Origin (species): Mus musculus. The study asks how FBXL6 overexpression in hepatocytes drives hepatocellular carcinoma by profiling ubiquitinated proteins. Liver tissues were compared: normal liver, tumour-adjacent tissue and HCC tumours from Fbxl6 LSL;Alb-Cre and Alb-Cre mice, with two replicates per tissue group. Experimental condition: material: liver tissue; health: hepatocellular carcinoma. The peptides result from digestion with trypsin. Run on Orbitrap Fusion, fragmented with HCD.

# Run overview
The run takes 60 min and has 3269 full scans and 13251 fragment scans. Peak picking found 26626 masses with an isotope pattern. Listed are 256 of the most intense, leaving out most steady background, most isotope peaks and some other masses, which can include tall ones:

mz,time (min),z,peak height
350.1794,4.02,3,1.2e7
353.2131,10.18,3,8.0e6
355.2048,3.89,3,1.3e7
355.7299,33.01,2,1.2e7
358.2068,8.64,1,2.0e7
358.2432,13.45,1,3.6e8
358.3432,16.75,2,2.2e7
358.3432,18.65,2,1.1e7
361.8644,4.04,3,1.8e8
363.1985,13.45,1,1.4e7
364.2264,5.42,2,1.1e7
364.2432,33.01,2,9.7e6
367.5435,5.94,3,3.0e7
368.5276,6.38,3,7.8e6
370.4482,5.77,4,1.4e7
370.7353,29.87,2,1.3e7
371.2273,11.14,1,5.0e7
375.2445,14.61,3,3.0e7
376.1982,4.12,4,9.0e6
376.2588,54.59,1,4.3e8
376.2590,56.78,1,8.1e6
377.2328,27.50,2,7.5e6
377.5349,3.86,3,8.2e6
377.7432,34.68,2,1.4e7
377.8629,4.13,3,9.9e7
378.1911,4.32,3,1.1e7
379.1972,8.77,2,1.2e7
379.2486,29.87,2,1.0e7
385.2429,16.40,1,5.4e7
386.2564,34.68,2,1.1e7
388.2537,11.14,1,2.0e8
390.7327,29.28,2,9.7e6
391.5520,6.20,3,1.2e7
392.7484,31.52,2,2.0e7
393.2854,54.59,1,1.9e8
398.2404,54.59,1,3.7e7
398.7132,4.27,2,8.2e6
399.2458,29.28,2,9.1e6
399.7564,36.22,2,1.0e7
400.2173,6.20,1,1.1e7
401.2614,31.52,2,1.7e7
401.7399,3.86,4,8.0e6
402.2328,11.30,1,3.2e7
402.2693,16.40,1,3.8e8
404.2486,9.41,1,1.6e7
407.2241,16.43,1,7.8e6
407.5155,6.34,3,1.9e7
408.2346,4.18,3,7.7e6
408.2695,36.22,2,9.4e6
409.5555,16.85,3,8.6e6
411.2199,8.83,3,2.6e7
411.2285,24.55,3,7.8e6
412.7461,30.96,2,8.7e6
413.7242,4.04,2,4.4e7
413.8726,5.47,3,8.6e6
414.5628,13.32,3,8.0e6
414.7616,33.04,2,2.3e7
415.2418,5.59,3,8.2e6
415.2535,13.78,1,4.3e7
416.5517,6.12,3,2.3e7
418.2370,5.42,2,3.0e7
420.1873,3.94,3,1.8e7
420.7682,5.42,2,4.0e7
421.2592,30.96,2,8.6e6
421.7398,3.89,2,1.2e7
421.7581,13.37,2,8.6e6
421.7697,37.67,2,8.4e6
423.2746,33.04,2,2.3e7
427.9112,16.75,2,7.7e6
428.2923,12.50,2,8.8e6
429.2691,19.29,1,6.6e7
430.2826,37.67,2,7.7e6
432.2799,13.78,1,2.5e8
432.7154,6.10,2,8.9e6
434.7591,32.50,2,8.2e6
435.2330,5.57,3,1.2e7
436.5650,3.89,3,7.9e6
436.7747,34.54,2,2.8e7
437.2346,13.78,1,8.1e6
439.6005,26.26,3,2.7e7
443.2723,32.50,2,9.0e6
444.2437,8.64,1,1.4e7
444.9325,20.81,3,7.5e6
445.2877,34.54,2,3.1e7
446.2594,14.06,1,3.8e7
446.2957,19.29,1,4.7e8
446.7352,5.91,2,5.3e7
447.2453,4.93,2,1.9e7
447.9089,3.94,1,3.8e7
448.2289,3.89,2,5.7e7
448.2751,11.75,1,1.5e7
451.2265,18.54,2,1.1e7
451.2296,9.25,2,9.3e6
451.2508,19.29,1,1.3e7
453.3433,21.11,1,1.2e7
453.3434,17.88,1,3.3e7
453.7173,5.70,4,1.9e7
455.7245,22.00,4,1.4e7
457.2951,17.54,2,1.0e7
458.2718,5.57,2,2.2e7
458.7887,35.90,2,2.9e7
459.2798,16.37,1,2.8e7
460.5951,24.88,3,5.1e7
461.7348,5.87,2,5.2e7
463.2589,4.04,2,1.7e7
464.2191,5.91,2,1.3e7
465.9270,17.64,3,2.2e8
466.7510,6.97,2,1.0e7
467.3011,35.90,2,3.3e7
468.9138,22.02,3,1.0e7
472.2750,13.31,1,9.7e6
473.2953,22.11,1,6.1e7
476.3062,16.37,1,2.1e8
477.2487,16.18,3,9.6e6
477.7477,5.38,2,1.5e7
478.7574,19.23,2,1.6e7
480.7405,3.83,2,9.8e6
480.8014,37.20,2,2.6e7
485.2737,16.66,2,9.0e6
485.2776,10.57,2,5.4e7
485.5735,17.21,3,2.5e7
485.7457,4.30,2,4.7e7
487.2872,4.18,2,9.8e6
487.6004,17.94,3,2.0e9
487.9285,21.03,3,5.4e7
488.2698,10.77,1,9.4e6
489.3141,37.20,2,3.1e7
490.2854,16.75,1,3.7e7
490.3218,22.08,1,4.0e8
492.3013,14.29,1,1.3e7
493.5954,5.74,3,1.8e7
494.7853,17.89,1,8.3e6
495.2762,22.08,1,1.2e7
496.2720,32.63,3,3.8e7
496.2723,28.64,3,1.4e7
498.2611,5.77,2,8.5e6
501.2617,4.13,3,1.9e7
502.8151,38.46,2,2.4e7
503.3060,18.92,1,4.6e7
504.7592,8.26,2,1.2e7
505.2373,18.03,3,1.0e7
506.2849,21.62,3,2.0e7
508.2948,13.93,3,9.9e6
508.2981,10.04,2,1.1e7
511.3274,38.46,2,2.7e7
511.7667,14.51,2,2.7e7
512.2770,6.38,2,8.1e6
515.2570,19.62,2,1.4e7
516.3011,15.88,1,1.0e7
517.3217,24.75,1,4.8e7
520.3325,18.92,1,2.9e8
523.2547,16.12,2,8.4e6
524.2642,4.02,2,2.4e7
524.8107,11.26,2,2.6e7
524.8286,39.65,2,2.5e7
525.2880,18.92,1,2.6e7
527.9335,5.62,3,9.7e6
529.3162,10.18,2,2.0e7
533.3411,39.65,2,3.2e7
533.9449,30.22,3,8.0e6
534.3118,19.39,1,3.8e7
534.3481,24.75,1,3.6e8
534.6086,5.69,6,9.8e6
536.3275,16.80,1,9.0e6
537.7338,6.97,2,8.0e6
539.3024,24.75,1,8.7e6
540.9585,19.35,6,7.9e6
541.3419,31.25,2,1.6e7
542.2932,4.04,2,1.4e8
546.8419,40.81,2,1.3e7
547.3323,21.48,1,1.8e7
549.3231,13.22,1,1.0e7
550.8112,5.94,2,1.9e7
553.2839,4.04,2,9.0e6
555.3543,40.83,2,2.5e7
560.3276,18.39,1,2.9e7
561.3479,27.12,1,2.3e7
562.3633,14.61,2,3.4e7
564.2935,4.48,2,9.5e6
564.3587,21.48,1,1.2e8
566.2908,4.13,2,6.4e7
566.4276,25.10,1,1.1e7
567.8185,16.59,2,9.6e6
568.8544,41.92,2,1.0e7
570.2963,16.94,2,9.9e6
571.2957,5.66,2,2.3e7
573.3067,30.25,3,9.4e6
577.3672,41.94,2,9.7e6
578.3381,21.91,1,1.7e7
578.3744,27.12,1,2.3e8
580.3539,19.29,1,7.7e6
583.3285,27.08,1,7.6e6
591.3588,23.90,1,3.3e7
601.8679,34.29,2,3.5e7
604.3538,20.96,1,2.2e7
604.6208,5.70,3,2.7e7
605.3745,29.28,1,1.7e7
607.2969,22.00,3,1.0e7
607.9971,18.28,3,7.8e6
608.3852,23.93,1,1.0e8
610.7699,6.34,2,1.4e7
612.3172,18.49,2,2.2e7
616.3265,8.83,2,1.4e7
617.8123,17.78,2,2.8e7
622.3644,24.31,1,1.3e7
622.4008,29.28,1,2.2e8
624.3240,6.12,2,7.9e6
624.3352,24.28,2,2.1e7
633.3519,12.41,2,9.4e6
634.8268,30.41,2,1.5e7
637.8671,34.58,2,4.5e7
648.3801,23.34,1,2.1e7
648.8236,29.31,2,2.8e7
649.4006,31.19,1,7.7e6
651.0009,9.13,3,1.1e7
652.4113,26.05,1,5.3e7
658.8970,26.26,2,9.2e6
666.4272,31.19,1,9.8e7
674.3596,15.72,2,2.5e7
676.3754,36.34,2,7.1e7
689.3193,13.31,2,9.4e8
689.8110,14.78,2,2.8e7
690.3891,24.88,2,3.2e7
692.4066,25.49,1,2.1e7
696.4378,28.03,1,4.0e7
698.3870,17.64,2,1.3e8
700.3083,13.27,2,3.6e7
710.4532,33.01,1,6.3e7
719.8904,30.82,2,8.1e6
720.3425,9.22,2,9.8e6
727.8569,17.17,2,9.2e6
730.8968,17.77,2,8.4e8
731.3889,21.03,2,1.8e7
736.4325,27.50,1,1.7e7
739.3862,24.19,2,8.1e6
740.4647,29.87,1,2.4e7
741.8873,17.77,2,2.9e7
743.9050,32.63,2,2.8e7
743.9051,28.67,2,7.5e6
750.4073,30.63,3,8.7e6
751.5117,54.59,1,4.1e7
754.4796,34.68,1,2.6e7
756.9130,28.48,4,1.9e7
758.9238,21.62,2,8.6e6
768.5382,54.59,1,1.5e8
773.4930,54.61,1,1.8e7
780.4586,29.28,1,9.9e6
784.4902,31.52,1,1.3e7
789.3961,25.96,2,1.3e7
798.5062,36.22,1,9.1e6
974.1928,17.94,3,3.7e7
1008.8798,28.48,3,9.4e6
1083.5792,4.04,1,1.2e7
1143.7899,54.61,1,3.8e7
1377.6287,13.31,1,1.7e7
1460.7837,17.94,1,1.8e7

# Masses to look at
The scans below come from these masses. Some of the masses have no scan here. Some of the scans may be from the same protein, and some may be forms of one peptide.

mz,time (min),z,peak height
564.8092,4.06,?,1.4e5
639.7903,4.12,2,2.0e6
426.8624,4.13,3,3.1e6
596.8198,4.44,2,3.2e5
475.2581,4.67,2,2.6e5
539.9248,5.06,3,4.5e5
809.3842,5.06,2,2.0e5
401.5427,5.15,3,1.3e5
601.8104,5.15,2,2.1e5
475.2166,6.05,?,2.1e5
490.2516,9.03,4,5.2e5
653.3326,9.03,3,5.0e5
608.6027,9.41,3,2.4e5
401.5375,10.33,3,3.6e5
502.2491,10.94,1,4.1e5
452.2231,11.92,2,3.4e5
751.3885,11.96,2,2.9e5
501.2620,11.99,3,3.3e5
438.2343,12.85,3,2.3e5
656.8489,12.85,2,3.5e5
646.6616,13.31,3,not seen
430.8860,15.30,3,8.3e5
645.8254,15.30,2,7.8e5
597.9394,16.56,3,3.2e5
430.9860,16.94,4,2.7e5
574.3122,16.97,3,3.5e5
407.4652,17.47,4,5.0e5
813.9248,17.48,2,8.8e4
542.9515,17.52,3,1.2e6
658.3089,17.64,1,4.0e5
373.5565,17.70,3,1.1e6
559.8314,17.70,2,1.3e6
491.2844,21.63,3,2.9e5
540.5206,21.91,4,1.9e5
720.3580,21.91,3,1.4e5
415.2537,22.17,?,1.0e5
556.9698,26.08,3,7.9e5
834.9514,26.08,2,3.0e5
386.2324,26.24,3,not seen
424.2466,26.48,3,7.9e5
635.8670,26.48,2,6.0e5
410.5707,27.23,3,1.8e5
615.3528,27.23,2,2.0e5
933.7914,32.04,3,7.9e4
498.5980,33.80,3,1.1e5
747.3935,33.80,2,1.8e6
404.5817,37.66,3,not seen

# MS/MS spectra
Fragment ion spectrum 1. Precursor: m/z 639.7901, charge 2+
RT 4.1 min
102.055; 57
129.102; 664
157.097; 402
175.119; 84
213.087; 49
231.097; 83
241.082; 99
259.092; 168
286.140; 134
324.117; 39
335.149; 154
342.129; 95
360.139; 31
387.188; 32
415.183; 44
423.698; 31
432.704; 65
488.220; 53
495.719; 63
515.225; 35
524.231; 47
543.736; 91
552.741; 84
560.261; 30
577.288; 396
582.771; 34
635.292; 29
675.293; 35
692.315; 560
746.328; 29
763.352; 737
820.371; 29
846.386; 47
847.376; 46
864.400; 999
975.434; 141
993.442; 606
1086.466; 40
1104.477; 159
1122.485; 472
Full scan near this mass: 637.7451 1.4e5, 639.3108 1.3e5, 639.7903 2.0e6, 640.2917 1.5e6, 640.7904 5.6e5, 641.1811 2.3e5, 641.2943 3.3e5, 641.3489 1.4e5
ID: GVEETADK(+114.04)C(+57.02)R
How sure: confident
What each peak is:
mz,ion
175.119,y1
335.149,y2
577.288,y3
692.315,y4
763.352,y5
864.400,y6
432.704,y6 2+
993.442,y7
1122.485,y8
157.097,b2
286.140,b3
415.183,b4
552.741,b9 2+
560.261,y3-NH3
675.293,y4-NH3
746.328,y5-NH3
846.386,y6-H2O
847.376,y6-NH3
423.698,y6-H2O 2+
975.434,y7-H2O
488.220,y7-H2O 2+
543.736,b9-H2O 2+
129.102,a2
387.188,a4
213.087,int. ET-H2O
231.097,int. ET
241.082,int. EE-H2O
259.092,int. EE
342.129,int. EET-H2O
360.139,int. EET
102.055,imm. E

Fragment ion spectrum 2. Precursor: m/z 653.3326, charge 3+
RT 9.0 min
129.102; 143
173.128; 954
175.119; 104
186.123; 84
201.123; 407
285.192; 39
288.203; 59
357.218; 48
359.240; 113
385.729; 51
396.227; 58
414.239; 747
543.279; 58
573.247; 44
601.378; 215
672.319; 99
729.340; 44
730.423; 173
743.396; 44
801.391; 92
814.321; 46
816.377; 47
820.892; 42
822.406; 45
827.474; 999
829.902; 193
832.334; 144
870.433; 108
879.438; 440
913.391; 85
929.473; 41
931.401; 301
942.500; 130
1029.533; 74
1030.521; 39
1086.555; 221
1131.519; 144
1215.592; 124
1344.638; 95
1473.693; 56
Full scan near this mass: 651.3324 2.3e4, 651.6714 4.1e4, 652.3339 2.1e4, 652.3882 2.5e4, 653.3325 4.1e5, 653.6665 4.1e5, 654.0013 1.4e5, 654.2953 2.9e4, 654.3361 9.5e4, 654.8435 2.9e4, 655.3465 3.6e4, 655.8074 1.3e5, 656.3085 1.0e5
ID: TVVGKEEEGSDPEK(+114.04)ALR
How sure: confident
What each peak is:
mz,ion
175.119,y1
288.203,y2
359.240,y3
601.378,y4
730.423,y5
827.474,y6
414.239,y6 2+
942.500,y7
1029.533,y8
1086.555,y9
1215.592,y10
1344.638,y11
1473.693,y12
801.391,y13 2+
829.902,y14 2+
879.438,y15 2+
201.123,b2
357.218,b4
743.396,b7
1131.519,b11
820.892,y14-H2O 2+
870.433,y15-H2O 2+
173.128,a2
186.123,int. GK
285.192,int. VGK

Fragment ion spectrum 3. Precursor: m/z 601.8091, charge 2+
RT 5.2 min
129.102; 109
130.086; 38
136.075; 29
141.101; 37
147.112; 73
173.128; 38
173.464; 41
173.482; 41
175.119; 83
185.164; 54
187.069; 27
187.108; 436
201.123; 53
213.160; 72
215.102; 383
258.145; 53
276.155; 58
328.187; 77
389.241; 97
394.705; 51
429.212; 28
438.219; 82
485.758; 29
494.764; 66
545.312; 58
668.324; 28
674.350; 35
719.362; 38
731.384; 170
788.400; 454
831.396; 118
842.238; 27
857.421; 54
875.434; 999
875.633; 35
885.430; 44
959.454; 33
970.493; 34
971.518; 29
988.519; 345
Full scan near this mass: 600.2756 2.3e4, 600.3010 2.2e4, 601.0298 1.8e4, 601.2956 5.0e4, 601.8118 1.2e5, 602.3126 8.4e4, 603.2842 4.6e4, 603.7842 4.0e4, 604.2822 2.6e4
ID: DVLSGGEK(+114.04)QR
How sure: confident
What each peak is:
mz,ion
175.119,y1
545.312,y3
674.350,y4
731.384,y5
788.400,y6
394.705,y6 2+
875.434,y7
438.219,y7 2+
988.519,y8
494.764,y8 2+
215.102,b2
328.187,b3
857.421,y7-H2O
429.212,y7-H2O 2+
485.758,y8-H2O 2+
187.108,a2
173.128,int. LS-CO
185.164,int. VL-CO
201.123,int. LS
213.160,int. VL
258.145,int. LSG

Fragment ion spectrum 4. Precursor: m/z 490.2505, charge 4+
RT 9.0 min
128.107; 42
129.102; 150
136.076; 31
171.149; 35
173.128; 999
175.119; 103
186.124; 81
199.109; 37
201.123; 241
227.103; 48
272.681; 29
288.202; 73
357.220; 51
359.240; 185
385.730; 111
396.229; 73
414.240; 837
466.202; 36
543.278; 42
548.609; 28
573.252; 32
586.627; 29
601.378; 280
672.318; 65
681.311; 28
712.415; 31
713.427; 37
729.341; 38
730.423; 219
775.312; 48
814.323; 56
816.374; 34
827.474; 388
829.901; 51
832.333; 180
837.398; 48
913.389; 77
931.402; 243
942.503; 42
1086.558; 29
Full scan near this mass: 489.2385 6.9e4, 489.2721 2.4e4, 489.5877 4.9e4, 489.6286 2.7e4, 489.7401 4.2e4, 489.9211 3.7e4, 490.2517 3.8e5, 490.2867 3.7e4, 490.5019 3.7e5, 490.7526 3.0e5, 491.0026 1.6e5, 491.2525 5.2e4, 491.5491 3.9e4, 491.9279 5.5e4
The same neutral mass as scan 2, in a different charge state and at about the same time. The peaks in common include scan 2's y3, y4, y5, y6, y6 2+, y7, y9 and y14 2+.
ID: TVVGKEEEGSDPEK(+114.04)ALR
How sure: confident
What each peak is:
mz,ion
175.119,y1
288.202,y2
359.240,y3
601.378,y4
730.423,y5
827.474,y6
414.240,y6 2+
942.503,y7
1086.558,y9
829.901,y14 2+
586.627,y15 3+
201.123,b2
712.415,y5-H2O
173.128,a2
186.124,int. GK
199.109,int. PE-CO
227.103,int. PE

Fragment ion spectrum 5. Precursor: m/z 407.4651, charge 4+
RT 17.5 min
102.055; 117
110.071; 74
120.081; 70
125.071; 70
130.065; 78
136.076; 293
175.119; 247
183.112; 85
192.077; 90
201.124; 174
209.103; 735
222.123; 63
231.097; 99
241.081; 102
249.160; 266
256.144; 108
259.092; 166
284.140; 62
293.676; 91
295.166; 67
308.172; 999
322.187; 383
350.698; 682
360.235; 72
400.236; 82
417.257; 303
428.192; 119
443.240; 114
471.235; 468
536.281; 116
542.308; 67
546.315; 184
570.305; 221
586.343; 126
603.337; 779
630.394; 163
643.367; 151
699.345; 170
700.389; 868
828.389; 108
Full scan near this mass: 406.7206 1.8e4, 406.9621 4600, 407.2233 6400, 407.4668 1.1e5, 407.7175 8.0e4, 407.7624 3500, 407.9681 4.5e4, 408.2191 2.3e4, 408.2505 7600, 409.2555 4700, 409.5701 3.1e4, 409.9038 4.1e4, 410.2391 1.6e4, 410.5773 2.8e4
ID: AHVYVEEVPWK(+114.04)R
How sure: confident
What each peak is:
mz,ion
175.119,y1
417.257,y2
603.337,y3
700.389,y4
350.698,y4 2+
400.236,y5 2+
209.103,b2
308.172,b3
471.235,b4
570.305,b5
699.345,b6
828.389,b7
443.240,a4
542.308,a5
231.097,int. EE-CO
241.081,int. EE-H2O
256.144,int. PW-CO
259.092,int. EE
284.140,int. PW
102.055,imm. E
110.071,imm. H
136.076,imm. Y

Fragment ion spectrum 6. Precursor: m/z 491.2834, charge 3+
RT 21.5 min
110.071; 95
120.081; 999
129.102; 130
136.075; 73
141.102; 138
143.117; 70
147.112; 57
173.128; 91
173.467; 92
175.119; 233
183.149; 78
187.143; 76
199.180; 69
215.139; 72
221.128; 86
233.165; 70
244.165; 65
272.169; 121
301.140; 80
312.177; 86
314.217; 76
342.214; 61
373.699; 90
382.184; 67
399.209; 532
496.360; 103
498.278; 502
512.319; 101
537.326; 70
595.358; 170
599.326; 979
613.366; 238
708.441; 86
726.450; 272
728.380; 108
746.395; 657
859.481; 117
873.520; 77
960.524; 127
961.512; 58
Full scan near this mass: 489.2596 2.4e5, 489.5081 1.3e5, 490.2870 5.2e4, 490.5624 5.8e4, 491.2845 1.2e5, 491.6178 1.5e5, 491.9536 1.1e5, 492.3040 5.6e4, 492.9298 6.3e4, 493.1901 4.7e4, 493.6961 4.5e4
ID: K(+114.04)VGITLFTVSHR
How sure: confident
What each peak is:
mz,ion
175.119,y1
312.177,y2
399.209,y3
498.278,y4
599.326,y5
746.395,y6
373.699,y6 2+
859.481,y7
960.524,y8
342.214,b2
512.319,b4
613.366,b5
726.450,b6
873.520,b7
537.326,b9 2+
382.184,y3-NH3
728.380,y6-H2O
595.358,b5-H2O
708.441,b6-H2O
314.217,a2
187.143,int. IT-CO
215.139,int. IT
110.071,imm. H
120.081,imm. F

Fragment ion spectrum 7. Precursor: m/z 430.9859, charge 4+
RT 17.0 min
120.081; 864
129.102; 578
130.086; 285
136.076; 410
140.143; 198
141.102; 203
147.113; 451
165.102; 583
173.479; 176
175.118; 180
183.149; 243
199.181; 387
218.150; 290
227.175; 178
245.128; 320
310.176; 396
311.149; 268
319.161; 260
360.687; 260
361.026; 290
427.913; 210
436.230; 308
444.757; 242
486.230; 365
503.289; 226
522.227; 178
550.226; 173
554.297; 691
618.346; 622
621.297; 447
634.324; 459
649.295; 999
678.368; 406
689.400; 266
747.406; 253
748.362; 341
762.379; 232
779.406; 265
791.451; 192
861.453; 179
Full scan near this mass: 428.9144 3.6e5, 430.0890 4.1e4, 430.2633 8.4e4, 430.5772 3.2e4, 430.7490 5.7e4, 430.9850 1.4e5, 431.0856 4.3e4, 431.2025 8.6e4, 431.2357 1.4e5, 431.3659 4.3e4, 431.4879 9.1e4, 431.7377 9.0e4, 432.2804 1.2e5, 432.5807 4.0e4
ID: VDRDYVLK(+114.04)SAELAK
How sure: confident
What each peak is:
mz,ion
147.113,y1
218.150,y2
618.346,y6
486.230,b4
649.295,b5
748.362,b6
861.453,b7
129.102,y1-H2O
130.086,y1-NH3
779.406,b13-NH3 2+
621.297,a5
550.226,int. DRDY
136.076,imm. Y

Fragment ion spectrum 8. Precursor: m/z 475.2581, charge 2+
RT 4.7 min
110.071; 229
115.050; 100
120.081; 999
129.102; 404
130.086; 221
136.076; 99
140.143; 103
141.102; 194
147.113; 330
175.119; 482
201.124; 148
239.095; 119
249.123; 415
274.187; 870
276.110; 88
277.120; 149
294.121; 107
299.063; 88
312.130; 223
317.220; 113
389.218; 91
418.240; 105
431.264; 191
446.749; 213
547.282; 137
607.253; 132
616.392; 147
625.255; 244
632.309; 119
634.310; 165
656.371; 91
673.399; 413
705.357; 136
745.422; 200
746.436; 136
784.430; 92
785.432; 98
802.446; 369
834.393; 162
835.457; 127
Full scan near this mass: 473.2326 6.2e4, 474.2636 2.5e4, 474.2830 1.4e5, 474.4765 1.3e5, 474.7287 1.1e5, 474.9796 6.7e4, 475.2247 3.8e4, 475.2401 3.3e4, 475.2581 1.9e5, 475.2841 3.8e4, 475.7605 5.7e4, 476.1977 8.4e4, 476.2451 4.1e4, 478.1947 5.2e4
ID: FEK(+114.04)NGIK
How sure: probable
What each peak is:
mz,ion
147.113,y1
317.220,y3
431.264,y4
673.399,y5
802.446,y6
277.120,b2
129.102,y1-H2O
130.086,y1-NH3
656.371,y5-NH3
784.430,y6-H2O
249.123,a2
120.081,imm. F

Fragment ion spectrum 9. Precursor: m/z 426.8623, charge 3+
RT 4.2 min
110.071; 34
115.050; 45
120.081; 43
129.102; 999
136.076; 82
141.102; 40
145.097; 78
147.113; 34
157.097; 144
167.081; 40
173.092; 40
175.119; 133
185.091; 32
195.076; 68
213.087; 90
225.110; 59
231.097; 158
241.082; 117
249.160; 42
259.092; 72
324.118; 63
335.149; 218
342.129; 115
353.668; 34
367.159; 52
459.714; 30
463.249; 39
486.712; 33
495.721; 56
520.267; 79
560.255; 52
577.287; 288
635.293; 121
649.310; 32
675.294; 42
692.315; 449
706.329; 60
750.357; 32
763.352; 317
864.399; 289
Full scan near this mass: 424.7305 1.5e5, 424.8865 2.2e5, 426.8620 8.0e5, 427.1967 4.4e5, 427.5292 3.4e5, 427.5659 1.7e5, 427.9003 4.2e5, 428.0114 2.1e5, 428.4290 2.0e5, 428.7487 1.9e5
The same neutral mass as scan 1, in a different charge state and at about the same time. The peaks in common include that scan's b2, y1, y2, y3, y4, y5 and y6.
ID: GVEETADK(+114.04)C(+57.02)R
How sure: confident
What each peak is:
mz,ion
175.119,y1
335.149,y2
577.287,y3
692.315,y4
763.352,y5
864.399,y6
157.097,b2
560.255,y3-NH3
675.294,y4-NH3
129.102,a2
145.097,int. TA-CO
173.092,int. TA
213.087,int. ET-H2O
231.097,int. ET
241.082,int. EE-H2O
259.092,int. EE

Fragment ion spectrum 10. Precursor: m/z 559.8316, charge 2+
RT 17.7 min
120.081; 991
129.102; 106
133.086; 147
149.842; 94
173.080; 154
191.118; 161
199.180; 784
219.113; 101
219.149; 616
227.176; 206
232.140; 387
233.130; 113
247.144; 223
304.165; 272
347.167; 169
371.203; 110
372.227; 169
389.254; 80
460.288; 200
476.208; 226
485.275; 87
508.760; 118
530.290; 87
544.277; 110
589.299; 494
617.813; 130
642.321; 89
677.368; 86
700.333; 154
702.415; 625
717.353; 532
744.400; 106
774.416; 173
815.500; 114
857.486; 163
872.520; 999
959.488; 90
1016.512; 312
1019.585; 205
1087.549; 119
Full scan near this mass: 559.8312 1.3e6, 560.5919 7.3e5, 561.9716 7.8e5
ID: VFGILEK(+114.04)AK
How sure: probable
Alternative assignments: VFGILEKAK(+114.04) [unlikely]
What each peak is, assuming the first:
mz,ion
460.288,y3
702.415,y5
815.500,y6
872.520,y7
1019.585,y8
247.144,b2
304.165,b3
129.102,y1-H2O
219.149,a2
199.180,int. IL-CO
227.176,int. IL
485.275,int. LEK(+114.04)
120.081,imm. F

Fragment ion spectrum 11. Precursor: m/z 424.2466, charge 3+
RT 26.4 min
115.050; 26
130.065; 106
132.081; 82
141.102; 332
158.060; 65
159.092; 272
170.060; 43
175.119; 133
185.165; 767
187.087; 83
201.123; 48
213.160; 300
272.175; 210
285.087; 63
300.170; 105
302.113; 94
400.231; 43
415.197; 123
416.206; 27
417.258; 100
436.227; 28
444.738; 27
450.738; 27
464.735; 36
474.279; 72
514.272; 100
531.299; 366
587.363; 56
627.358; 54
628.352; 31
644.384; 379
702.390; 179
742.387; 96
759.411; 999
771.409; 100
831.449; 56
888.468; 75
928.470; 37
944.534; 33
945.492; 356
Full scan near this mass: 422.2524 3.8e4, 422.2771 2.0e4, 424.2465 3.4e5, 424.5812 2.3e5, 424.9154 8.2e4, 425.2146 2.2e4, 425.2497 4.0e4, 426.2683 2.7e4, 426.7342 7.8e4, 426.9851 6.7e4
ID: LVLWDINK(+114.04)R
How sure: confident
What each peak is:
mz,ion
175.119,y1
417.258,y2
531.299,y3
644.384,y4
759.411,y5
945.492,y6
213.160,b2
400.231,y2-NH3
514.272,y3-NH3
742.387,y5-NH3
928.470,y6-NH3
464.735,y6-NH3 2+
185.165,a2
272.175,int. LW-CO
300.170,int. LW
302.113,int. WD
415.197,int. LWD
159.092,imm. W

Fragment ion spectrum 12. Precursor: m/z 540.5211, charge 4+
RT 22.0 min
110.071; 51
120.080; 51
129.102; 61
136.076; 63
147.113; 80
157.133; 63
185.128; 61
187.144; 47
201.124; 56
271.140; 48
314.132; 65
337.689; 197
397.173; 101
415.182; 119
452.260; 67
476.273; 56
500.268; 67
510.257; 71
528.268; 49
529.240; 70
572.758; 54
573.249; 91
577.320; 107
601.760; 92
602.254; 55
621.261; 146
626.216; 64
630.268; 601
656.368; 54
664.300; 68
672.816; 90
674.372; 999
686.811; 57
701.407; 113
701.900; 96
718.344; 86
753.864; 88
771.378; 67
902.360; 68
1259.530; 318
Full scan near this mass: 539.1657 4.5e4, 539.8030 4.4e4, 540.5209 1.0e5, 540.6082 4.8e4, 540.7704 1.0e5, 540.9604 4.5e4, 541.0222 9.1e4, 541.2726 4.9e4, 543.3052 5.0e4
ID: K(+114.04)DYLHGDNSDIIPTDTIK
How sure: confident
What each peak is:
mz,ion
147.113,y1
476.273,y4
577.320,y5
674.372,y6
337.689,y6 2+
771.378,b5
529.240,b8 2+
572.758,b9 2+
1259.530,b10
630.268,b10 2+
686.811,b11 2+
129.102,y1-H2O
656.368,y6-H2O
621.261,b10-H2O 2+
415.182,int. PTDT
528.268,int. PTDTI
110.071,imm. H
136.076,imm. Y

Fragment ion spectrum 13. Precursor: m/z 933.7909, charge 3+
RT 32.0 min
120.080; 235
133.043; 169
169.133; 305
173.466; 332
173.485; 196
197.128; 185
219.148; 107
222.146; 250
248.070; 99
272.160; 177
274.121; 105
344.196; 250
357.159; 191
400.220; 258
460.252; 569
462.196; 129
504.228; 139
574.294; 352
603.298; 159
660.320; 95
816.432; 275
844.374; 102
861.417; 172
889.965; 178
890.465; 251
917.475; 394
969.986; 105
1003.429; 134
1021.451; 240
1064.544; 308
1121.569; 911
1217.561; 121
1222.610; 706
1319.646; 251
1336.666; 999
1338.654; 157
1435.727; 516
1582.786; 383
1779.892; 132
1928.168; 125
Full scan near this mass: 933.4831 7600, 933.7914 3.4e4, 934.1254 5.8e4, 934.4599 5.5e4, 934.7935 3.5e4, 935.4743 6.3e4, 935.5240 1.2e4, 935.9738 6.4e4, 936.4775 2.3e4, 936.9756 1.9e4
ID: TGIQTSC(+57.02)LC(+57.02)PVFVNTGFTK(+114.04)NPSTR
How sure: confident
What each peak is:
mz,ion
460.252,y4
574.294,y5
816.432,y6
917.475,y7
1064.544,y8
1121.569,y9
1222.610,y10
1336.666,y11
1435.727,y12
1582.786,y13
889.965,y15 2+
969.986,y16 2+
272.160,b3
400.220,b4
861.417,b8
1021.451,b9
1217.561,b11
603.298,y10-NH3 2+
1319.646,y11-NH3
660.320,y11-NH3 2+
844.374,b8-NH3
1003.429,b9-H2O
169.133,int. PV-CO
197.128,int. PV
248.070,int. SC(+57.02)
274.121,int. C(+57.02)L
344.196,int. TK(+114.04)
357.159,int. C(+57.02)PV
504.228,int. C(+57.02)PVF
120.080,imm. F
133.043,imm. C(cam)
890.465,y15 2+ 13C

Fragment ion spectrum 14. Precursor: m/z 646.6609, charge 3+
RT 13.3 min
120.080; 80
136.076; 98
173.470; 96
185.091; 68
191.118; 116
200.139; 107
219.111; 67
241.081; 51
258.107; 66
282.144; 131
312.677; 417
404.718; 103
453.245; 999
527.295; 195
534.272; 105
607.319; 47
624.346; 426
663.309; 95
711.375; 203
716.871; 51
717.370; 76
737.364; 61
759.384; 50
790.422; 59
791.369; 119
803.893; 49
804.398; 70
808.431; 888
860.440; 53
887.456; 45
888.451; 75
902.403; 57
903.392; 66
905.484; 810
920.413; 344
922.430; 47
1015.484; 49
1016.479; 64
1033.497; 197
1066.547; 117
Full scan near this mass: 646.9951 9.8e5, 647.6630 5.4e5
ID: K(+114.04)YQEQELPPSPPSAPR
How sure: confident
What each peak is:
mz,ion
527.295,y5
624.346,y6
312.677,y6 2+
711.375,y7
808.431,y8
404.718,y8 2+
905.484,y9
453.245,y9 2+
534.272,b3
663.309,b4
791.369,b5
920.413,b6
1033.497,b7
607.319,y6-NH3
790.422,y8-H2O
888.451,y9-NH3
902.403,b6-H2O
903.392,b6-NH3
1015.484,b7-H2O
185.091,int. PS
258.107,int. QE
282.144,int. PPS
136.076,imm. Y

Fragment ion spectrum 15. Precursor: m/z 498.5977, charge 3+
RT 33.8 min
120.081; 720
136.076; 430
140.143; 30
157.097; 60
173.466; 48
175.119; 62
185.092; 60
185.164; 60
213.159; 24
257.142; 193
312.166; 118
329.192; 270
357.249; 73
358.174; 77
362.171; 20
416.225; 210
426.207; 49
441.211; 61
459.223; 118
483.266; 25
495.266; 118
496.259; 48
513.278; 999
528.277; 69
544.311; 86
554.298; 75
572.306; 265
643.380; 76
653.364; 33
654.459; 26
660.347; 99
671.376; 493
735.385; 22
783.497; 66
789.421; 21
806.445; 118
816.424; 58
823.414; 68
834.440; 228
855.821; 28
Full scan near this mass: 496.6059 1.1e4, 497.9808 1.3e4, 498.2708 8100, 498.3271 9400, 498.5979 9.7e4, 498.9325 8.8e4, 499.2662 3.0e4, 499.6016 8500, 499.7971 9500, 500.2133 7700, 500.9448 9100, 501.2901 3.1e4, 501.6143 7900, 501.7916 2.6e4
ID: PPYTIVYFPSPGR
How sure: confident
What each peak is:
mz,ion
175.119,y1
329.192,y3
416.225,y4
513.278,y5
257.142,y5 2+
660.347,y6
823.414,y7
358.174,b3
459.223,b4
572.306,b5
671.376,b6
834.440,b7
312.166,y3-NH3
495.266,y5-H2O
441.211,b4-H2O
554.298,b5-H2O
653.364,b6-H2O
816.424,b7-H2O
544.311,a5
643.380,a6
806.445,a7
157.097,int. PS-CO
185.092,int. PS
185.164,int. IV-CO
213.159,int. IV
362.171,int. PYT
120.081,imm. F
136.076,imm. Y

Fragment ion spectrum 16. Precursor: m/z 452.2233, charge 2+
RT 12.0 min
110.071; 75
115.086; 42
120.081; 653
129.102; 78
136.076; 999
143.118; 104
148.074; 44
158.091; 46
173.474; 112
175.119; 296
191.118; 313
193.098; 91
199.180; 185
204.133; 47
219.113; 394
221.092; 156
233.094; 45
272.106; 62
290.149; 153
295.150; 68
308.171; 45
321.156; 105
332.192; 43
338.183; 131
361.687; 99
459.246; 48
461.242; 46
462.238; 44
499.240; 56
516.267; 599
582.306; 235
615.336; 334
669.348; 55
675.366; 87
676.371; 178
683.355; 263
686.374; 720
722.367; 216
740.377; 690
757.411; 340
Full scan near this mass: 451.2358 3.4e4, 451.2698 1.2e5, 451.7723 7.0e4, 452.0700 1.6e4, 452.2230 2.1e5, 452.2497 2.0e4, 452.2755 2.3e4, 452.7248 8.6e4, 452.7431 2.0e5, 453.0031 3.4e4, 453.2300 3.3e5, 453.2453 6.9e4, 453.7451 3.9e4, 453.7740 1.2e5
ID: YGTMIYR
How sure: confident
What each peak is:
mz,ion
175.119,y1
338.183,y2
582.306,y4
683.355,y5
740.377,y6
221.092,b2
158.091,y1-NH3
321.156,y2-NH3
722.367,y6-H2O
361.687,y6-H2O 2+
193.098,a2
233.094,int. TM
136.076,imm. Y
Apparently also in the isolation window: FAAVGFHR, charge 2, m/z 452.74; its peaks: b2 219.113, b3 290.149, y3 459.246, y4 516.267, y5 615.336, y6 686.374, y7 757.411

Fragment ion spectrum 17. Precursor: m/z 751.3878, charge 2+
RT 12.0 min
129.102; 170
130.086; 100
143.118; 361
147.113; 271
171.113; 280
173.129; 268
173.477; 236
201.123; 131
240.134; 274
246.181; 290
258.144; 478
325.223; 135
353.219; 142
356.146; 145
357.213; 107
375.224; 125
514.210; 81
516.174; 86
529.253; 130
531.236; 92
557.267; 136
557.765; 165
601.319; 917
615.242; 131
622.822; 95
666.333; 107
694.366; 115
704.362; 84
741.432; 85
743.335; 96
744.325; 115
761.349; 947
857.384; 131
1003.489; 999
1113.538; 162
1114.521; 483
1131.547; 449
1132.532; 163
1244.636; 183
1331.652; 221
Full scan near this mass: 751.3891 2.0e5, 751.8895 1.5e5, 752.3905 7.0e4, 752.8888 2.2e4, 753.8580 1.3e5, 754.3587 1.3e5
ID: GLSLQK(+114.04)C(+57.02)PEEVK
How sure: confident
What each peak is:
mz,ion
147.113,y1
246.181,y2
375.224,y3
601.319,y5
761.349,y6
1003.489,y7
1131.547,y8
1244.636,y9
622.822,y9 2+
1331.652,y10
666.333,y10 2+
171.113,b2
258.144,b3
741.432,b6
129.102,y1-H2O
130.086,y1-NH3
357.213,y3-H2O
743.335,y6-H2O
744.325,y6-NH3
1113.538,y8-H2O
1114.521,y8-NH3
557.267,y8-H2O 2+
557.765,y8-NH3 2+
240.134,b3-H2O
353.219,b4-H2O
143.118,a2
173.129,int. LS-CO
201.123,int. LS
356.146,int. PEE
516.174,int. C(+57.02)PEE
531.236,int. QK(+114.04)C(+57.02)

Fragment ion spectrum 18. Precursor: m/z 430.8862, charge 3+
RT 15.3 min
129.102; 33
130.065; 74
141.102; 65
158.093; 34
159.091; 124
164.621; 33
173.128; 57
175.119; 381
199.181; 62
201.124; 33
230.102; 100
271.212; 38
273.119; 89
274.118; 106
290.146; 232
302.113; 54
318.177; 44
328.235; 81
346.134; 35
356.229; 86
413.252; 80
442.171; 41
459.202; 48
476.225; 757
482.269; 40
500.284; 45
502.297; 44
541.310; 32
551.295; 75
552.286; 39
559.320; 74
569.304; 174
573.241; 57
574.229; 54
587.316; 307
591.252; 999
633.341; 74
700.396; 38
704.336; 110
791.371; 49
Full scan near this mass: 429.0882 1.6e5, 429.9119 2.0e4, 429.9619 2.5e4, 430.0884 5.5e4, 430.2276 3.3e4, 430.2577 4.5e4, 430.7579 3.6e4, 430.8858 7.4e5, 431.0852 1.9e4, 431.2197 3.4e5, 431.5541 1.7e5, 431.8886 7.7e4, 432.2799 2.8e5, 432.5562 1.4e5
ID: K(+114.04)LGSSLDWDR
How sure: confident
What each peak is:
mz,ion
175.119,y1
290.146,y2
476.225,y3
591.252,y4
704.336,y5
791.371,y6
356.229,b2
413.252,b3
500.284,b4
587.316,b5
700.396,b6
158.093,y1-NH3
273.119,y2-NH3
459.202,y3-NH3
230.102,y3-NH3 2+
573.241,y4-H2O
574.229,y4-NH3
482.269,b4-H2O
569.304,b5-H2O
328.235,a2
559.320,a5
173.128,int. SL-CO
201.124,int. SL
274.118,int. DW-CO
302.113,int. DW
159.091,imm. W

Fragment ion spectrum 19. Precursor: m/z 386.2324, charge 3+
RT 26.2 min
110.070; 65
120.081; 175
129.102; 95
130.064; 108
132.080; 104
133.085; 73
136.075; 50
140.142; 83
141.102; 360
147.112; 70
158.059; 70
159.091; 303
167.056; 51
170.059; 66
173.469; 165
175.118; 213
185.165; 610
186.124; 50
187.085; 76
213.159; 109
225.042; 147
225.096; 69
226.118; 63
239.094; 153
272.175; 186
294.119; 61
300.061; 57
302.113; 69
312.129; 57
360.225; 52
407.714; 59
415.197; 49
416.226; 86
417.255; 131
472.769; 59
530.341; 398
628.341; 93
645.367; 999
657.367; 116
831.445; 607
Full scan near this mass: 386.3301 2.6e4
Compared with scan 11, the neutral mass is about 114.04 Da lighter. Shared peaks include that scan's b2 and y1. Shifted by that mass: that scan's y3 to 417.255, y4 to 530.341, y5 to 645.367, y6 to 831.445.
ID: LVLWDINKR
How sure: confident
What each peak is:
mz,ion
175.118,y1
417.255,y3
530.341,y4
645.367,y5
831.445,y6
416.226,y6 2+
472.769,y7 2+
213.159,b2
628.341,y5-NH3
407.714,y6-NH3 2+
185.165,a2
302.113,int. WD
415.197,int. LWD
159.091,imm. W

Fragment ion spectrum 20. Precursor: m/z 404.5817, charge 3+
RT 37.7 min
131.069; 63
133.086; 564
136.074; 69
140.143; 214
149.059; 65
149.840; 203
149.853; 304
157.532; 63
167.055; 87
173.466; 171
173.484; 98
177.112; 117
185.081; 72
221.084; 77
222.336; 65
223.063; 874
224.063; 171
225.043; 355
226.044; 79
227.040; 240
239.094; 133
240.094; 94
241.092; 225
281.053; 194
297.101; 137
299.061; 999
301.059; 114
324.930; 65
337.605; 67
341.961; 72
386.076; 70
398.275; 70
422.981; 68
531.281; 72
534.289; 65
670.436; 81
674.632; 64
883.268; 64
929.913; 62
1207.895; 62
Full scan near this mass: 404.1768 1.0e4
ID: no confident match

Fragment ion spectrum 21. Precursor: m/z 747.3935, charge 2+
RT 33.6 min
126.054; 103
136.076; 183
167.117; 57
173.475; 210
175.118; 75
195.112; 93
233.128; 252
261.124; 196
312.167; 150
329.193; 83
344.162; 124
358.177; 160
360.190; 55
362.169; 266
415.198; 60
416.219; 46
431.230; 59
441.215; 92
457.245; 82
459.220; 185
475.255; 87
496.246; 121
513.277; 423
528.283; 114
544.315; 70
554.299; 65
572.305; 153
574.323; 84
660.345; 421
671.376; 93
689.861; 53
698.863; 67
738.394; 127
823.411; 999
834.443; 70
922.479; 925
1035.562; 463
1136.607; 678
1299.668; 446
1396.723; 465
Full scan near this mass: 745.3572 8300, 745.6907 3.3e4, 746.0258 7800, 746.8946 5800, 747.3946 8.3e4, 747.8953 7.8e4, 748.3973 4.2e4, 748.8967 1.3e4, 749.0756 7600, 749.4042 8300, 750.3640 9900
Same neutral mass as scan 15, in a different charge state and at about the same time. Recurring here: scan 15's b6, b7, y1, y3, y4, y5, y6 and y7.
ID: PPYTIVYFPSPGR
How sure: confident
What each peak is:
mz,ion
175.118,y1
329.193,y3
416.219,y4
513.277,y5
660.345,y6
823.411,y7
922.479,y8
1035.562,y9
1136.607,y10
1299.668,y11
1396.723,y12
698.863,y12 2+
195.112,b2
358.177,b3
459.220,b4
572.305,b5
671.376,b6
834.443,b7
312.167,y3-NH3
496.246,y5-NH3
689.861,y12-H2O 2+
441.215,b4-H2O
554.299,b5-H2O
167.117,a2
431.230,a4
544.315,a5
738.394,prec-H2O 2+
233.128,int. PY-CO
261.124,int. PY
344.162,int. PYT-H2O
362.169,int. PYT
475.255,int. PYTI
574.323,int. PYTIV
136.076,imm. Y

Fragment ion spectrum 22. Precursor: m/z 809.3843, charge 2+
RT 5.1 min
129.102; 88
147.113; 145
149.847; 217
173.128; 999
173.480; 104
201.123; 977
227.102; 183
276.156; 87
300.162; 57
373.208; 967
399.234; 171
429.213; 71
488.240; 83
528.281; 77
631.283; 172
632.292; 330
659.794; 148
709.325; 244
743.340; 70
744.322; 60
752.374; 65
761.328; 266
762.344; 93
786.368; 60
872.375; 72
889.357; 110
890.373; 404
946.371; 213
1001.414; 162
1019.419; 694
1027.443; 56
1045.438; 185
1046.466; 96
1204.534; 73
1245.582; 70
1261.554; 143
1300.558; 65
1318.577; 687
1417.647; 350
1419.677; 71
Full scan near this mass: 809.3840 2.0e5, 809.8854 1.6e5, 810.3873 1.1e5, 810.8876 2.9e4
Relative to scan 2, the neutral mass is about 340.22 Da lighter. The peaks in common include scan 2's b2. Moved by the same mass, divided by the ion's charge: scan 2's y13 2+ to 631.283 (y10 2+ here), y14 2+ to 659.794 (y11 2+ here), y15 2+ to 709.325 (y12 2+ here).
ID: TVVGK(+114.04)EEEGSDPEK
How sure: confident
What each peak is:
mz,ion
147.113,y1
276.156,y2
373.208,y3
488.240,y4
632.292,y6
761.328,y7
890.373,y8
1019.419,y9
1261.554,y10
631.283,y10 2+
1318.577,y11
659.794,y11 2+
1417.647,y12
709.325,y12 2+
201.123,b2
129.102,y1-H2O
872.375,y8-H2O
1001.414,y9-H2O
1300.558,y11-H2O
173.128,a2
227.102,int. PE
399.234,int. VGK(+114.04)
429.213,int. GK(+114.04)E
528.281,int. VGK(+114.04)E

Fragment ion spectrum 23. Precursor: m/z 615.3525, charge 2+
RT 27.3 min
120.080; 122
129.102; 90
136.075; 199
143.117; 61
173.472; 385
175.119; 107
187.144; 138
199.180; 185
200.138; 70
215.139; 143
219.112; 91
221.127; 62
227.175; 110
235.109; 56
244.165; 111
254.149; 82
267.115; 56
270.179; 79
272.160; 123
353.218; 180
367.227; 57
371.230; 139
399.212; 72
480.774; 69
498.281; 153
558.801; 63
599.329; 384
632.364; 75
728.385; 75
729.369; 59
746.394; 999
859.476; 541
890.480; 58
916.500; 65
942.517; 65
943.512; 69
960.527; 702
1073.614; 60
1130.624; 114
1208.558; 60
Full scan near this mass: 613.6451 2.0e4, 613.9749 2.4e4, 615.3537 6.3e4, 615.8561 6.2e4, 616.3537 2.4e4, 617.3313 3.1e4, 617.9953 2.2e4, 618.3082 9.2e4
Relative to scan 6, the neutral mass is about 242.14 Da lighter. Recurring here: scan 6's y1, y3, y4, y5, y6, y7 and y8. Shifted by that mass: that scan's b4 to 270.179 (b3 here), b5 to 371.230 (b4 here).
ID: VGITLFTVSHR
How sure: confident
What each peak is:
mz,ion
175.119,y1
399.212,y3
498.281,y4
599.329,y5
746.394,y6
859.476,y7
960.527,y8
480.774,y8 2+
1073.614,y9
1130.624,y10
270.179,b3
371.230,b4
728.385,y6-H2O
729.369,y6-NH3
942.517,y8-H2O
943.512,y8-NH3
353.218,b4-H2O
129.102,a2
187.144,int. IT-CO
215.139,int. IT
254.149,int. GIT-H2O
272.160,int. GIT
120.080,imm. F

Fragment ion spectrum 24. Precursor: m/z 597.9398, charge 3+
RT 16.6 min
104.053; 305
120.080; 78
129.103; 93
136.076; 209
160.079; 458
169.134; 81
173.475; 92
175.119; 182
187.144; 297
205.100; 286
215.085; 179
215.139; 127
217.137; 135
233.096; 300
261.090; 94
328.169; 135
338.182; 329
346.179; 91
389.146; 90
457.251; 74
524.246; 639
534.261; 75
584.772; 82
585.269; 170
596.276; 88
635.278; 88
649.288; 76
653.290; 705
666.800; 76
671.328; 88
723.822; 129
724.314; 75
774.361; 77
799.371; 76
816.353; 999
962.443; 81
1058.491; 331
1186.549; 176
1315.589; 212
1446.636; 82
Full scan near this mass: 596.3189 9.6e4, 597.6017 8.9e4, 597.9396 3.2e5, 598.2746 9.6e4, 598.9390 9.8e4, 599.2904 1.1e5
ID: MTIMEQK(+114.04)YEGEYR
How sure: confident
What each peak is:
mz,ion
175.119,y1
338.182,y2
524.246,y4
653.290,y5
816.353,y6
1058.491,y7
1186.549,y8
1315.589,y9
1446.636,y10
723.822,y10 2+
233.096,b2
346.179,b3
635.278,y5-H2O
584.772,y8-H2O 2+
585.269,y8-NH3 2+
215.085,b2-H2O
328.169,b3-H2O
205.100,a2
187.144,int. TI-CO
215.139,int. TI
261.090,int. ME
389.146,int. MEQ
104.053,imm. M
136.076,imm. Y

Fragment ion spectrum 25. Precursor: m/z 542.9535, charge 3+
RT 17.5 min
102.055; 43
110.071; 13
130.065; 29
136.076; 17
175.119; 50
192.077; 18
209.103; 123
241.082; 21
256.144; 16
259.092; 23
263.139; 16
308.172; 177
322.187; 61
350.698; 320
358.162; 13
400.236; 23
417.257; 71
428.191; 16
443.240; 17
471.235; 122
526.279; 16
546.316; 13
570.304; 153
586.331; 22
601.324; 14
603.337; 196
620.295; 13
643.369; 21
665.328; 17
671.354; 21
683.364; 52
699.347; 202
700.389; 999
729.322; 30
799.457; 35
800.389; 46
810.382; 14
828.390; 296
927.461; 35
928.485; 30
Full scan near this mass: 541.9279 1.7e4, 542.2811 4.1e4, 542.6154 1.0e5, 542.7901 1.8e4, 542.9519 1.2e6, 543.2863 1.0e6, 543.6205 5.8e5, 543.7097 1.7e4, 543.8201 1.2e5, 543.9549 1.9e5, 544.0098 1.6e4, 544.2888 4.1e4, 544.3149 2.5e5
Same neutral mass as scan 5, at another charge and at about the same time. The peaks in common include scan 5's b6, b7, y1, y2, y3, y4, y4 2+ and y5 2+.
ID: AHVYVEEVPWK(+114.04)R
How sure: confident
What each peak is:
mz,ion
175.119,y1
417.257,y2
603.337,y3
700.389,y4
350.698,y4 2+
799.457,y5
400.236,y5 2+
209.103,b2
308.172,b3
471.235,b4
570.304,b5
699.347,b6
828.390,b7
927.461,b8
683.364,y4-NH3
810.382,b7-H2O
443.240,a4
671.354,a6
800.389,a7
241.082,int. EE-H2O
259.092,int. EE
263.139,int. VY
358.162,int. VEE
526.279,int. PWK(+114.04)
102.055,imm. E
110.071,imm. H
136.076,imm. Y

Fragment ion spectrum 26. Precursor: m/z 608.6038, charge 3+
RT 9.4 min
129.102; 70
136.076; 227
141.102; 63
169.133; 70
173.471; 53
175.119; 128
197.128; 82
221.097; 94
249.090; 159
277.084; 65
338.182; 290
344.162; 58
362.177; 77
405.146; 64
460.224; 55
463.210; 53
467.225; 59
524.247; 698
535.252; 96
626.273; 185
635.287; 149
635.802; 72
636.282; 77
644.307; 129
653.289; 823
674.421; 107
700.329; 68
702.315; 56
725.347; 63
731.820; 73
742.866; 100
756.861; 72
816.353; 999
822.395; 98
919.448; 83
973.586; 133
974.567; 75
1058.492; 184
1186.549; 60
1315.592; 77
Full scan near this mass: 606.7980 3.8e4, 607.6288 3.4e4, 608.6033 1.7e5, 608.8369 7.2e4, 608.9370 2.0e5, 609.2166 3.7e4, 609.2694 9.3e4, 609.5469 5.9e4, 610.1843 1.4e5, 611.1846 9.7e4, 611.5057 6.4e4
Compared with scan 24, the neutral mass is about 31.99 Da heavier. Recurring here: that scan's y1, y2, y4, y5, y6, y7, y8 and y9.
ID: M(+15.99)TIM(+15.99)EQK(+114.04)YEGEYR
How sure: confident
What each peak is:
mz,ion
175.119,y1
338.182,y2
467.225,y3
524.247,y4
653.289,y5
816.353,y6
1058.492,y7
1186.549,y8
1315.592,y9
731.820,y10 2+
249.090,b2
362.177,b3
344.162,b3-H2O
702.315,b6-CH4SO
221.097,a2
277.084,int. M(+15.99)E
405.146,int. M(+15.99)EQ
535.252,int. K(+114.04)YE
136.076,imm. Y

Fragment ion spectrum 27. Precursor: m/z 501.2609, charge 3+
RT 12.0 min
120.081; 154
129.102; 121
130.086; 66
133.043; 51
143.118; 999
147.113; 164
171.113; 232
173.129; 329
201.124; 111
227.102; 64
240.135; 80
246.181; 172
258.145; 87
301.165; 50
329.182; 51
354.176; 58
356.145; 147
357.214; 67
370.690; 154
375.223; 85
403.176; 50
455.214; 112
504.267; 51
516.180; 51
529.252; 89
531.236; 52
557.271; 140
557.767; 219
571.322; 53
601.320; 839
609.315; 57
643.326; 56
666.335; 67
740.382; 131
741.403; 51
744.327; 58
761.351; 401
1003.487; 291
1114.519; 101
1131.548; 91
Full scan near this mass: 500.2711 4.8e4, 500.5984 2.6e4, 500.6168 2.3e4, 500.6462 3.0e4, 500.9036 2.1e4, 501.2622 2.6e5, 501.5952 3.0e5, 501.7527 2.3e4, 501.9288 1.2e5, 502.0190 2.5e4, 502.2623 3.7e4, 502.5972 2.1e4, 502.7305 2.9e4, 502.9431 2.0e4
Same neutral mass as scan 17, in a different charge state and at about the same time. Shared peaks include that scan's y1, y2, y3, y5, y6, y7, y8 and y10 2+.
ID: GLSLQK(+114.04)C(+57.02)PEEVK
How sure: confident
What each peak is:
mz,ion
147.113,y1
246.181,y2
375.223,y3
504.267,y4
601.320,y5
301.165,y5 2+
761.351,y6
1003.487,y7
1131.548,y8
666.335,y10 2+
171.113,b2
258.145,b3
129.102,y1-H2O
130.086,y1-NH3
357.214,y3-H2O
744.327,y6-NH3
1114.519,y8-NH3
557.271,y8-H2O 2+
557.767,y8-NH3 2+
240.135,b3-H2O
143.118,a2
173.129,int. LS-CO
201.124,int. LS
227.102,int. PE
329.182,int. SLQ
356.145,int. PEE
403.176,int. K(+114.04)C(+57.02)
455.214,int. PEEV
516.180,int. C(+57.02)PEE
531.236,int. QK(+114.04)C(+57.02)
571.322,int. SLQK(+114.04)
133.043,imm. C(cam)

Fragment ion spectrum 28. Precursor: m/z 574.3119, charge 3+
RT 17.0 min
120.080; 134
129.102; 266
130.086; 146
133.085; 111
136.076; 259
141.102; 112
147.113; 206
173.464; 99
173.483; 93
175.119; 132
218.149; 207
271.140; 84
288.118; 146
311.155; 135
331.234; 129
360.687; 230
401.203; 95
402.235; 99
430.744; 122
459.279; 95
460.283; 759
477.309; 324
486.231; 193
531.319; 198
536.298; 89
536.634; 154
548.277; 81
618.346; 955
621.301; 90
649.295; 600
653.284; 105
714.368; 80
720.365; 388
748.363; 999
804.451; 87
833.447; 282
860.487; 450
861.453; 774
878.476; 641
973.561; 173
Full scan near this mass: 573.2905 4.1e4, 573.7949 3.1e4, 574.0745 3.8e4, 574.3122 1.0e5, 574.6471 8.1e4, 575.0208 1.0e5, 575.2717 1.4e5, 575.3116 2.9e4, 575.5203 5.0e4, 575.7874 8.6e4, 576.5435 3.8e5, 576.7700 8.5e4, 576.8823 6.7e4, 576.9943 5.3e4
Same neutral mass as scan 7, in a different charge state and at about the same time. Shared peaks include scan 7's b4, b5, b6, b7, y1, y2 and y6.
ID: VDRDYVLK(+114.04)SAELAK
How sure: confident
What each peak is:
mz,ion
147.113,y1
218.149,y2
331.234,y3
460.283,y4
531.319,y5
618.346,y6
860.487,y7
430.744,y7 2+
973.561,y8
486.231,b4
649.295,b5
748.363,b6
861.453,b7
129.102,y1-H2O
130.086,y1-NH3
621.301,a5
720.365,a6
833.447,a7
288.118,int. SAE
401.203,int. SAEL
136.076,imm. Y

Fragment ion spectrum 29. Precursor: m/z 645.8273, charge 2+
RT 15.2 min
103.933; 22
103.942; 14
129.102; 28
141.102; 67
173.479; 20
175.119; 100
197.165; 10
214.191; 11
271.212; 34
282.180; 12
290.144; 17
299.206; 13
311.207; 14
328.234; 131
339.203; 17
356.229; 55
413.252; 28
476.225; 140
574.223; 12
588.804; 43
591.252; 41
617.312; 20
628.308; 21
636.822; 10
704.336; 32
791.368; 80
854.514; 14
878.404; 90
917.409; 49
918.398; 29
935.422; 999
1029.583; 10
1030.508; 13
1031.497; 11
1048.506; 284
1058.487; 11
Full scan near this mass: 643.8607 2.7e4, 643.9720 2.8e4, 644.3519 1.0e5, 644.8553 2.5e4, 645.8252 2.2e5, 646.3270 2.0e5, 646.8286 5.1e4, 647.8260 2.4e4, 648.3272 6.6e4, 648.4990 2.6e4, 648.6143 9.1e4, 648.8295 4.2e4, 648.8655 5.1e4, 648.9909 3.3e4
Same neutral mass as scan 18, in a different charge state and at about the same time. Recurring here: scan 18's b2, b3, y1, y2, y3, y4, y5 and y6.
ID: K(+114.04)LGSSLDWDR
How sure: confident
What each peak is:
mz,ion
175.119,y1
290.144,y2
476.225,y3
591.252,y4
704.336,y5
791.368,y6
878.404,y7
935.422,y8
1048.506,y9
356.229,b2
413.252,b3
574.223,y4-NH3
917.409,y8-H2O
918.398,y8-NH3
339.203,b2-NH3
328.234,a2
636.822,prec-H2O 2+

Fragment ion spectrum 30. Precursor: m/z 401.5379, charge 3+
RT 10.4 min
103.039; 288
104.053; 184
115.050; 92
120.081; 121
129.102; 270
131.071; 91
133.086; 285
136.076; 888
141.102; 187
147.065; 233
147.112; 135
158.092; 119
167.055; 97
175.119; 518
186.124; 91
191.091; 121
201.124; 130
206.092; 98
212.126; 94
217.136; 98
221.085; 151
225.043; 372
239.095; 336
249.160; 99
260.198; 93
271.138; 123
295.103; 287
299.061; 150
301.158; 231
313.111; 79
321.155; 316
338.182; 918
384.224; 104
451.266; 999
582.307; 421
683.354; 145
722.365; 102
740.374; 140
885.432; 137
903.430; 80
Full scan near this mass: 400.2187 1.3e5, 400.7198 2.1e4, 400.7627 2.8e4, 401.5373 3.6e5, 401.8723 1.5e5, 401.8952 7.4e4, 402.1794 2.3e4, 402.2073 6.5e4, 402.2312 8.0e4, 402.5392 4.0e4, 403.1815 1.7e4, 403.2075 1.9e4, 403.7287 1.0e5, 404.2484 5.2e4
Relative to scan 16, this peptide measures about 299.16 Da heavier. Shared peaks include that scan's y1, y2, y4, y5 and y6.
ID: GK(+114.04)YGTMIYR
How sure: confident
What each peak is:
mz,ion
175.119,y1
338.182,y2
451.266,y3
582.307,y4
683.354,y5
740.374,y6
158.092,y1-NH3
321.155,y2-NH3
722.365,y6-H2O
885.432,y7-H2O
104.053,imm. M
136.076,imm. Y

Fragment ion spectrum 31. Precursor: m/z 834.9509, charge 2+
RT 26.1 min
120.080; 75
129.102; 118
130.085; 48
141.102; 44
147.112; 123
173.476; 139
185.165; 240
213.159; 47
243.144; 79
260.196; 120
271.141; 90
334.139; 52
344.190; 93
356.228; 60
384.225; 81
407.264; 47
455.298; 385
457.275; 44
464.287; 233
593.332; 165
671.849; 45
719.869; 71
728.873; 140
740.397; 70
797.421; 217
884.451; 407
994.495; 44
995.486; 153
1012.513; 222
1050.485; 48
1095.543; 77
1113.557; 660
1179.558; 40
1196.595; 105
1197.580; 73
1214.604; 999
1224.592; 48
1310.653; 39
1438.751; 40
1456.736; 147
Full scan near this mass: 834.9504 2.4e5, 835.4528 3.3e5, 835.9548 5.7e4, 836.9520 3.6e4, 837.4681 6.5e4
ID: VLK(+114.04)TTQSGFEGFLK
How sure: confident
What each peak is:
mz,ion
147.112,y1
260.196,y2
407.264,y3
464.287,y4
593.332,y5
740.397,y6
797.421,y7
884.451,y8
1012.513,y9
1113.557,y10
1214.604,y11
1456.736,y12
728.873,y12 2+
213.159,b2
455.298,b3
129.102,y1-H2O
130.085,y1-NH3
994.495,y9-H2O
995.486,y9-NH3
1095.543,y10-H2O
1196.595,y11-H2O
1197.580,y11-NH3
719.869,y12-H2O 2+
185.165,a2
334.139,int. GFE
344.190,int. K(+114.04)T
356.228,int. LK(+114.04)
457.275,int. LK(+114.04)T
120.080,imm. F

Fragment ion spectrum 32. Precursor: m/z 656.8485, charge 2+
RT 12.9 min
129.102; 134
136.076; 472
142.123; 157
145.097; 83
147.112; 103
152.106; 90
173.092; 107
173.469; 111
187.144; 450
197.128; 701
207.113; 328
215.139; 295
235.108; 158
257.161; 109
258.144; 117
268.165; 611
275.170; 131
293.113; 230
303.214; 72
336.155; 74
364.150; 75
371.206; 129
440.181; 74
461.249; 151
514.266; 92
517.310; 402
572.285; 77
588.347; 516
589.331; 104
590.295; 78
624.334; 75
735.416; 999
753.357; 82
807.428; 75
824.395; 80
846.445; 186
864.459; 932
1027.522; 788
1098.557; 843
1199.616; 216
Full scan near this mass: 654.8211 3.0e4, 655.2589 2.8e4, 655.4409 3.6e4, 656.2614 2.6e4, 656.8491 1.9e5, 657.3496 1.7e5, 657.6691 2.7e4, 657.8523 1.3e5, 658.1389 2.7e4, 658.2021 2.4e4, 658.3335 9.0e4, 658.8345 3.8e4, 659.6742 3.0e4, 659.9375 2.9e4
ID: LTAYEFAK(+114.04)QK
How sure: confident
What each peak is:
mz,ion
147.112,y1
275.170,y2
517.310,y3
588.347,y4
735.416,y5
864.459,y6
1027.522,y7
514.266,y7 2+
1098.557,y8
1199.616,y9
215.139,b2
129.102,y1-H2O
257.161,y2-H2O
258.144,y2-NH3
846.445,y6-H2O
197.128,b2-H2O
268.165,b3-H2O
187.144,a2
145.097,int. TA-CO
173.092,int. TA
207.113,int. AY-CO
235.108,int. AY
293.113,int. YE
336.155,int. TAY
364.150,int. AYE
371.206,int. K(+114.04)Q
440.181,int. YEF
461.249,int. FAK(+114.04)
590.295,int. EFAK(+114.04)
136.076,imm. Y

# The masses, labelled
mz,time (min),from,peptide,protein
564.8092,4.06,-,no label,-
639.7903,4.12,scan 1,GVEETADK(+114.04)C(+57.02)R,Hsd17b13
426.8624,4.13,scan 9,GVEETADK(+114.04)C(+57.02)R,Hsd17b13
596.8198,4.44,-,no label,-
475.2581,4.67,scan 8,FEK(+114.04)NGIK,Uox
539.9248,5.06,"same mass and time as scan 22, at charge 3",TVVGK(+114.04)EEEGSDPEK,Abca3
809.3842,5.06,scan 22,TVVGK(+114.04)EEEGSDPEK,Abca3
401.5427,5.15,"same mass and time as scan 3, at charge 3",DVLSGGEK(+114.04)QR,Abcd3 (or a close relative)
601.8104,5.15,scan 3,DVLSGGEK(+114.04)QR,Abcd3 (or a close relative)
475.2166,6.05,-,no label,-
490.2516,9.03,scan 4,TVVGKEEEGSDPEK(+114.04)ALR,Abca3
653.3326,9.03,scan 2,TVVGKEEEGSDPEK(+114.04)ALR,Abca3
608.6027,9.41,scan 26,M(+15.99)TIM(+15.99)EQK(+114.04)YEGEYR,Abcd3
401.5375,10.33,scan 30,GK(+114.04)YGTMIYR,Gstp2
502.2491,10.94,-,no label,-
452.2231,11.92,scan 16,YGTMIYR,Gstp2
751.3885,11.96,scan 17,GLSLQK(+114.04)C(+57.02)PEEVK,Abca3
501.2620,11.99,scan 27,GLSLQK(+114.04)C(+57.02)PEEVK,Abca3
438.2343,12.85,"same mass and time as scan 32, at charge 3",LTAYEFAK(+114.04)QK,Hsd17b13
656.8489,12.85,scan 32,LTAYEFAK(+114.04)QK,Hsd17b13
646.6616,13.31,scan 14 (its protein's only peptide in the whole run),K(+114.04)YQEQELPPSPPSAPR,Rras (rests on one peptide)
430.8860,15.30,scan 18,K(+114.04)LGSSLDWDR,Vars1
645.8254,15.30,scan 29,K(+114.04)LGSSLDWDR,Vars1
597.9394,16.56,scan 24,MTIMEQK(+114.04)YEGEYR,Abcd3
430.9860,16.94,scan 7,VDRDYVLK(+114.04)SAELAK,Htatip2
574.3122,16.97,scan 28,VDRDYVLK(+114.04)SAELAK,Htatip2
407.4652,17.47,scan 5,AHVYVEEVPWK(+114.04)R,Uox
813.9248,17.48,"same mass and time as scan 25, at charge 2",AHVYVEEVPWK(+114.04)R,Uox
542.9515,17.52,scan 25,AHVYVEEVPWK(+114.04)R,Uox
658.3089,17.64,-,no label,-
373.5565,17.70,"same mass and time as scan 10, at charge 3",VFGILEK(+114.04)AK (site uncertain),Abca3
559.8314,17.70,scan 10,VFGILEK(+114.04)AK (site uncertain),Abca3
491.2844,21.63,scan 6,K(+114.04)VGITLFTVSHR,Abcd3
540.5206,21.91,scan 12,K(+114.04)DYLHGDNSDIIPTDTIK,Uox
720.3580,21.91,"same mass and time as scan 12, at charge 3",K(+114.04)DYLHGDNSDIIPTDTIK,Uox
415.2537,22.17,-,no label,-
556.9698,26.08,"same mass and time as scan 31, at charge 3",VLK(+114.04)TTQSGFEGFLK,Uox
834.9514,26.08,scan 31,VLK(+114.04)TTQSGFEGFLK,Uox
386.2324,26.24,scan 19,LVLWDINKR,Hsd17b13
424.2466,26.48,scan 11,LVLWDINK(+114.04)R,Hsd17b13
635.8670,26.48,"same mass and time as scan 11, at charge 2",LVLWDINK(+114.04)R,Hsd17b13
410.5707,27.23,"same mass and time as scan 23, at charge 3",VGITLFTVSHR,Abcd3
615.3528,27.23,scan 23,VGITLFTVSHR,Abcd3
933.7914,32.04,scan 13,TGIQTSC(+57.02)LC(+57.02)PVFVNTGFTK(+114.04)NPSTR,Hsd17b13
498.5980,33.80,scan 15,PPYTIVYFPSPGR,Gstp2
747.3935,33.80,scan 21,PPYTIVYFPSPGR,Gstp2
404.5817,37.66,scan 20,no label,-

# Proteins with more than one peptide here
- Scans 1, 9, 11, 13, 19 and 32: 4 peptides of 17-beta-hydroxysteroid dehydrogenase 13 (Hsd17b13, Q8VCR2). These scans cover residues 51-60, 63-81 and 209-232 of its 304 residues.
- Scans 2, 4, 10, 17, 22 and 27: 4 peptides of Phospholipid-transporting ATPase ABCA3 (Abca3, Q8R420). These scans cover residues 499-515, 635-646 and 1662-1670 of its 1704 residues.
- Scans 3, 6, 23, 24 and 26: 4 peptides of ATP-binding cassette sub-family D member 3 (Abcd3, P55096). These scans cover residues 254-266, 569-578 and 615-626 of its 659 residues. 1 of the peptides could also come from a close relative.
- Scans 5, 8, 12, 25 and 31: 4 peptides of Uricase (Uox, P25688). These scans cover residues 55-72, 108-126 and 162-175 of its 303 residues.
- Scans 15, 16, 21 and 30: 3 peptides of Glutathione S-transferase P 2 (Gstp2, P46425). These scans cover residues 2-14 and 102-110 of its 210 residues.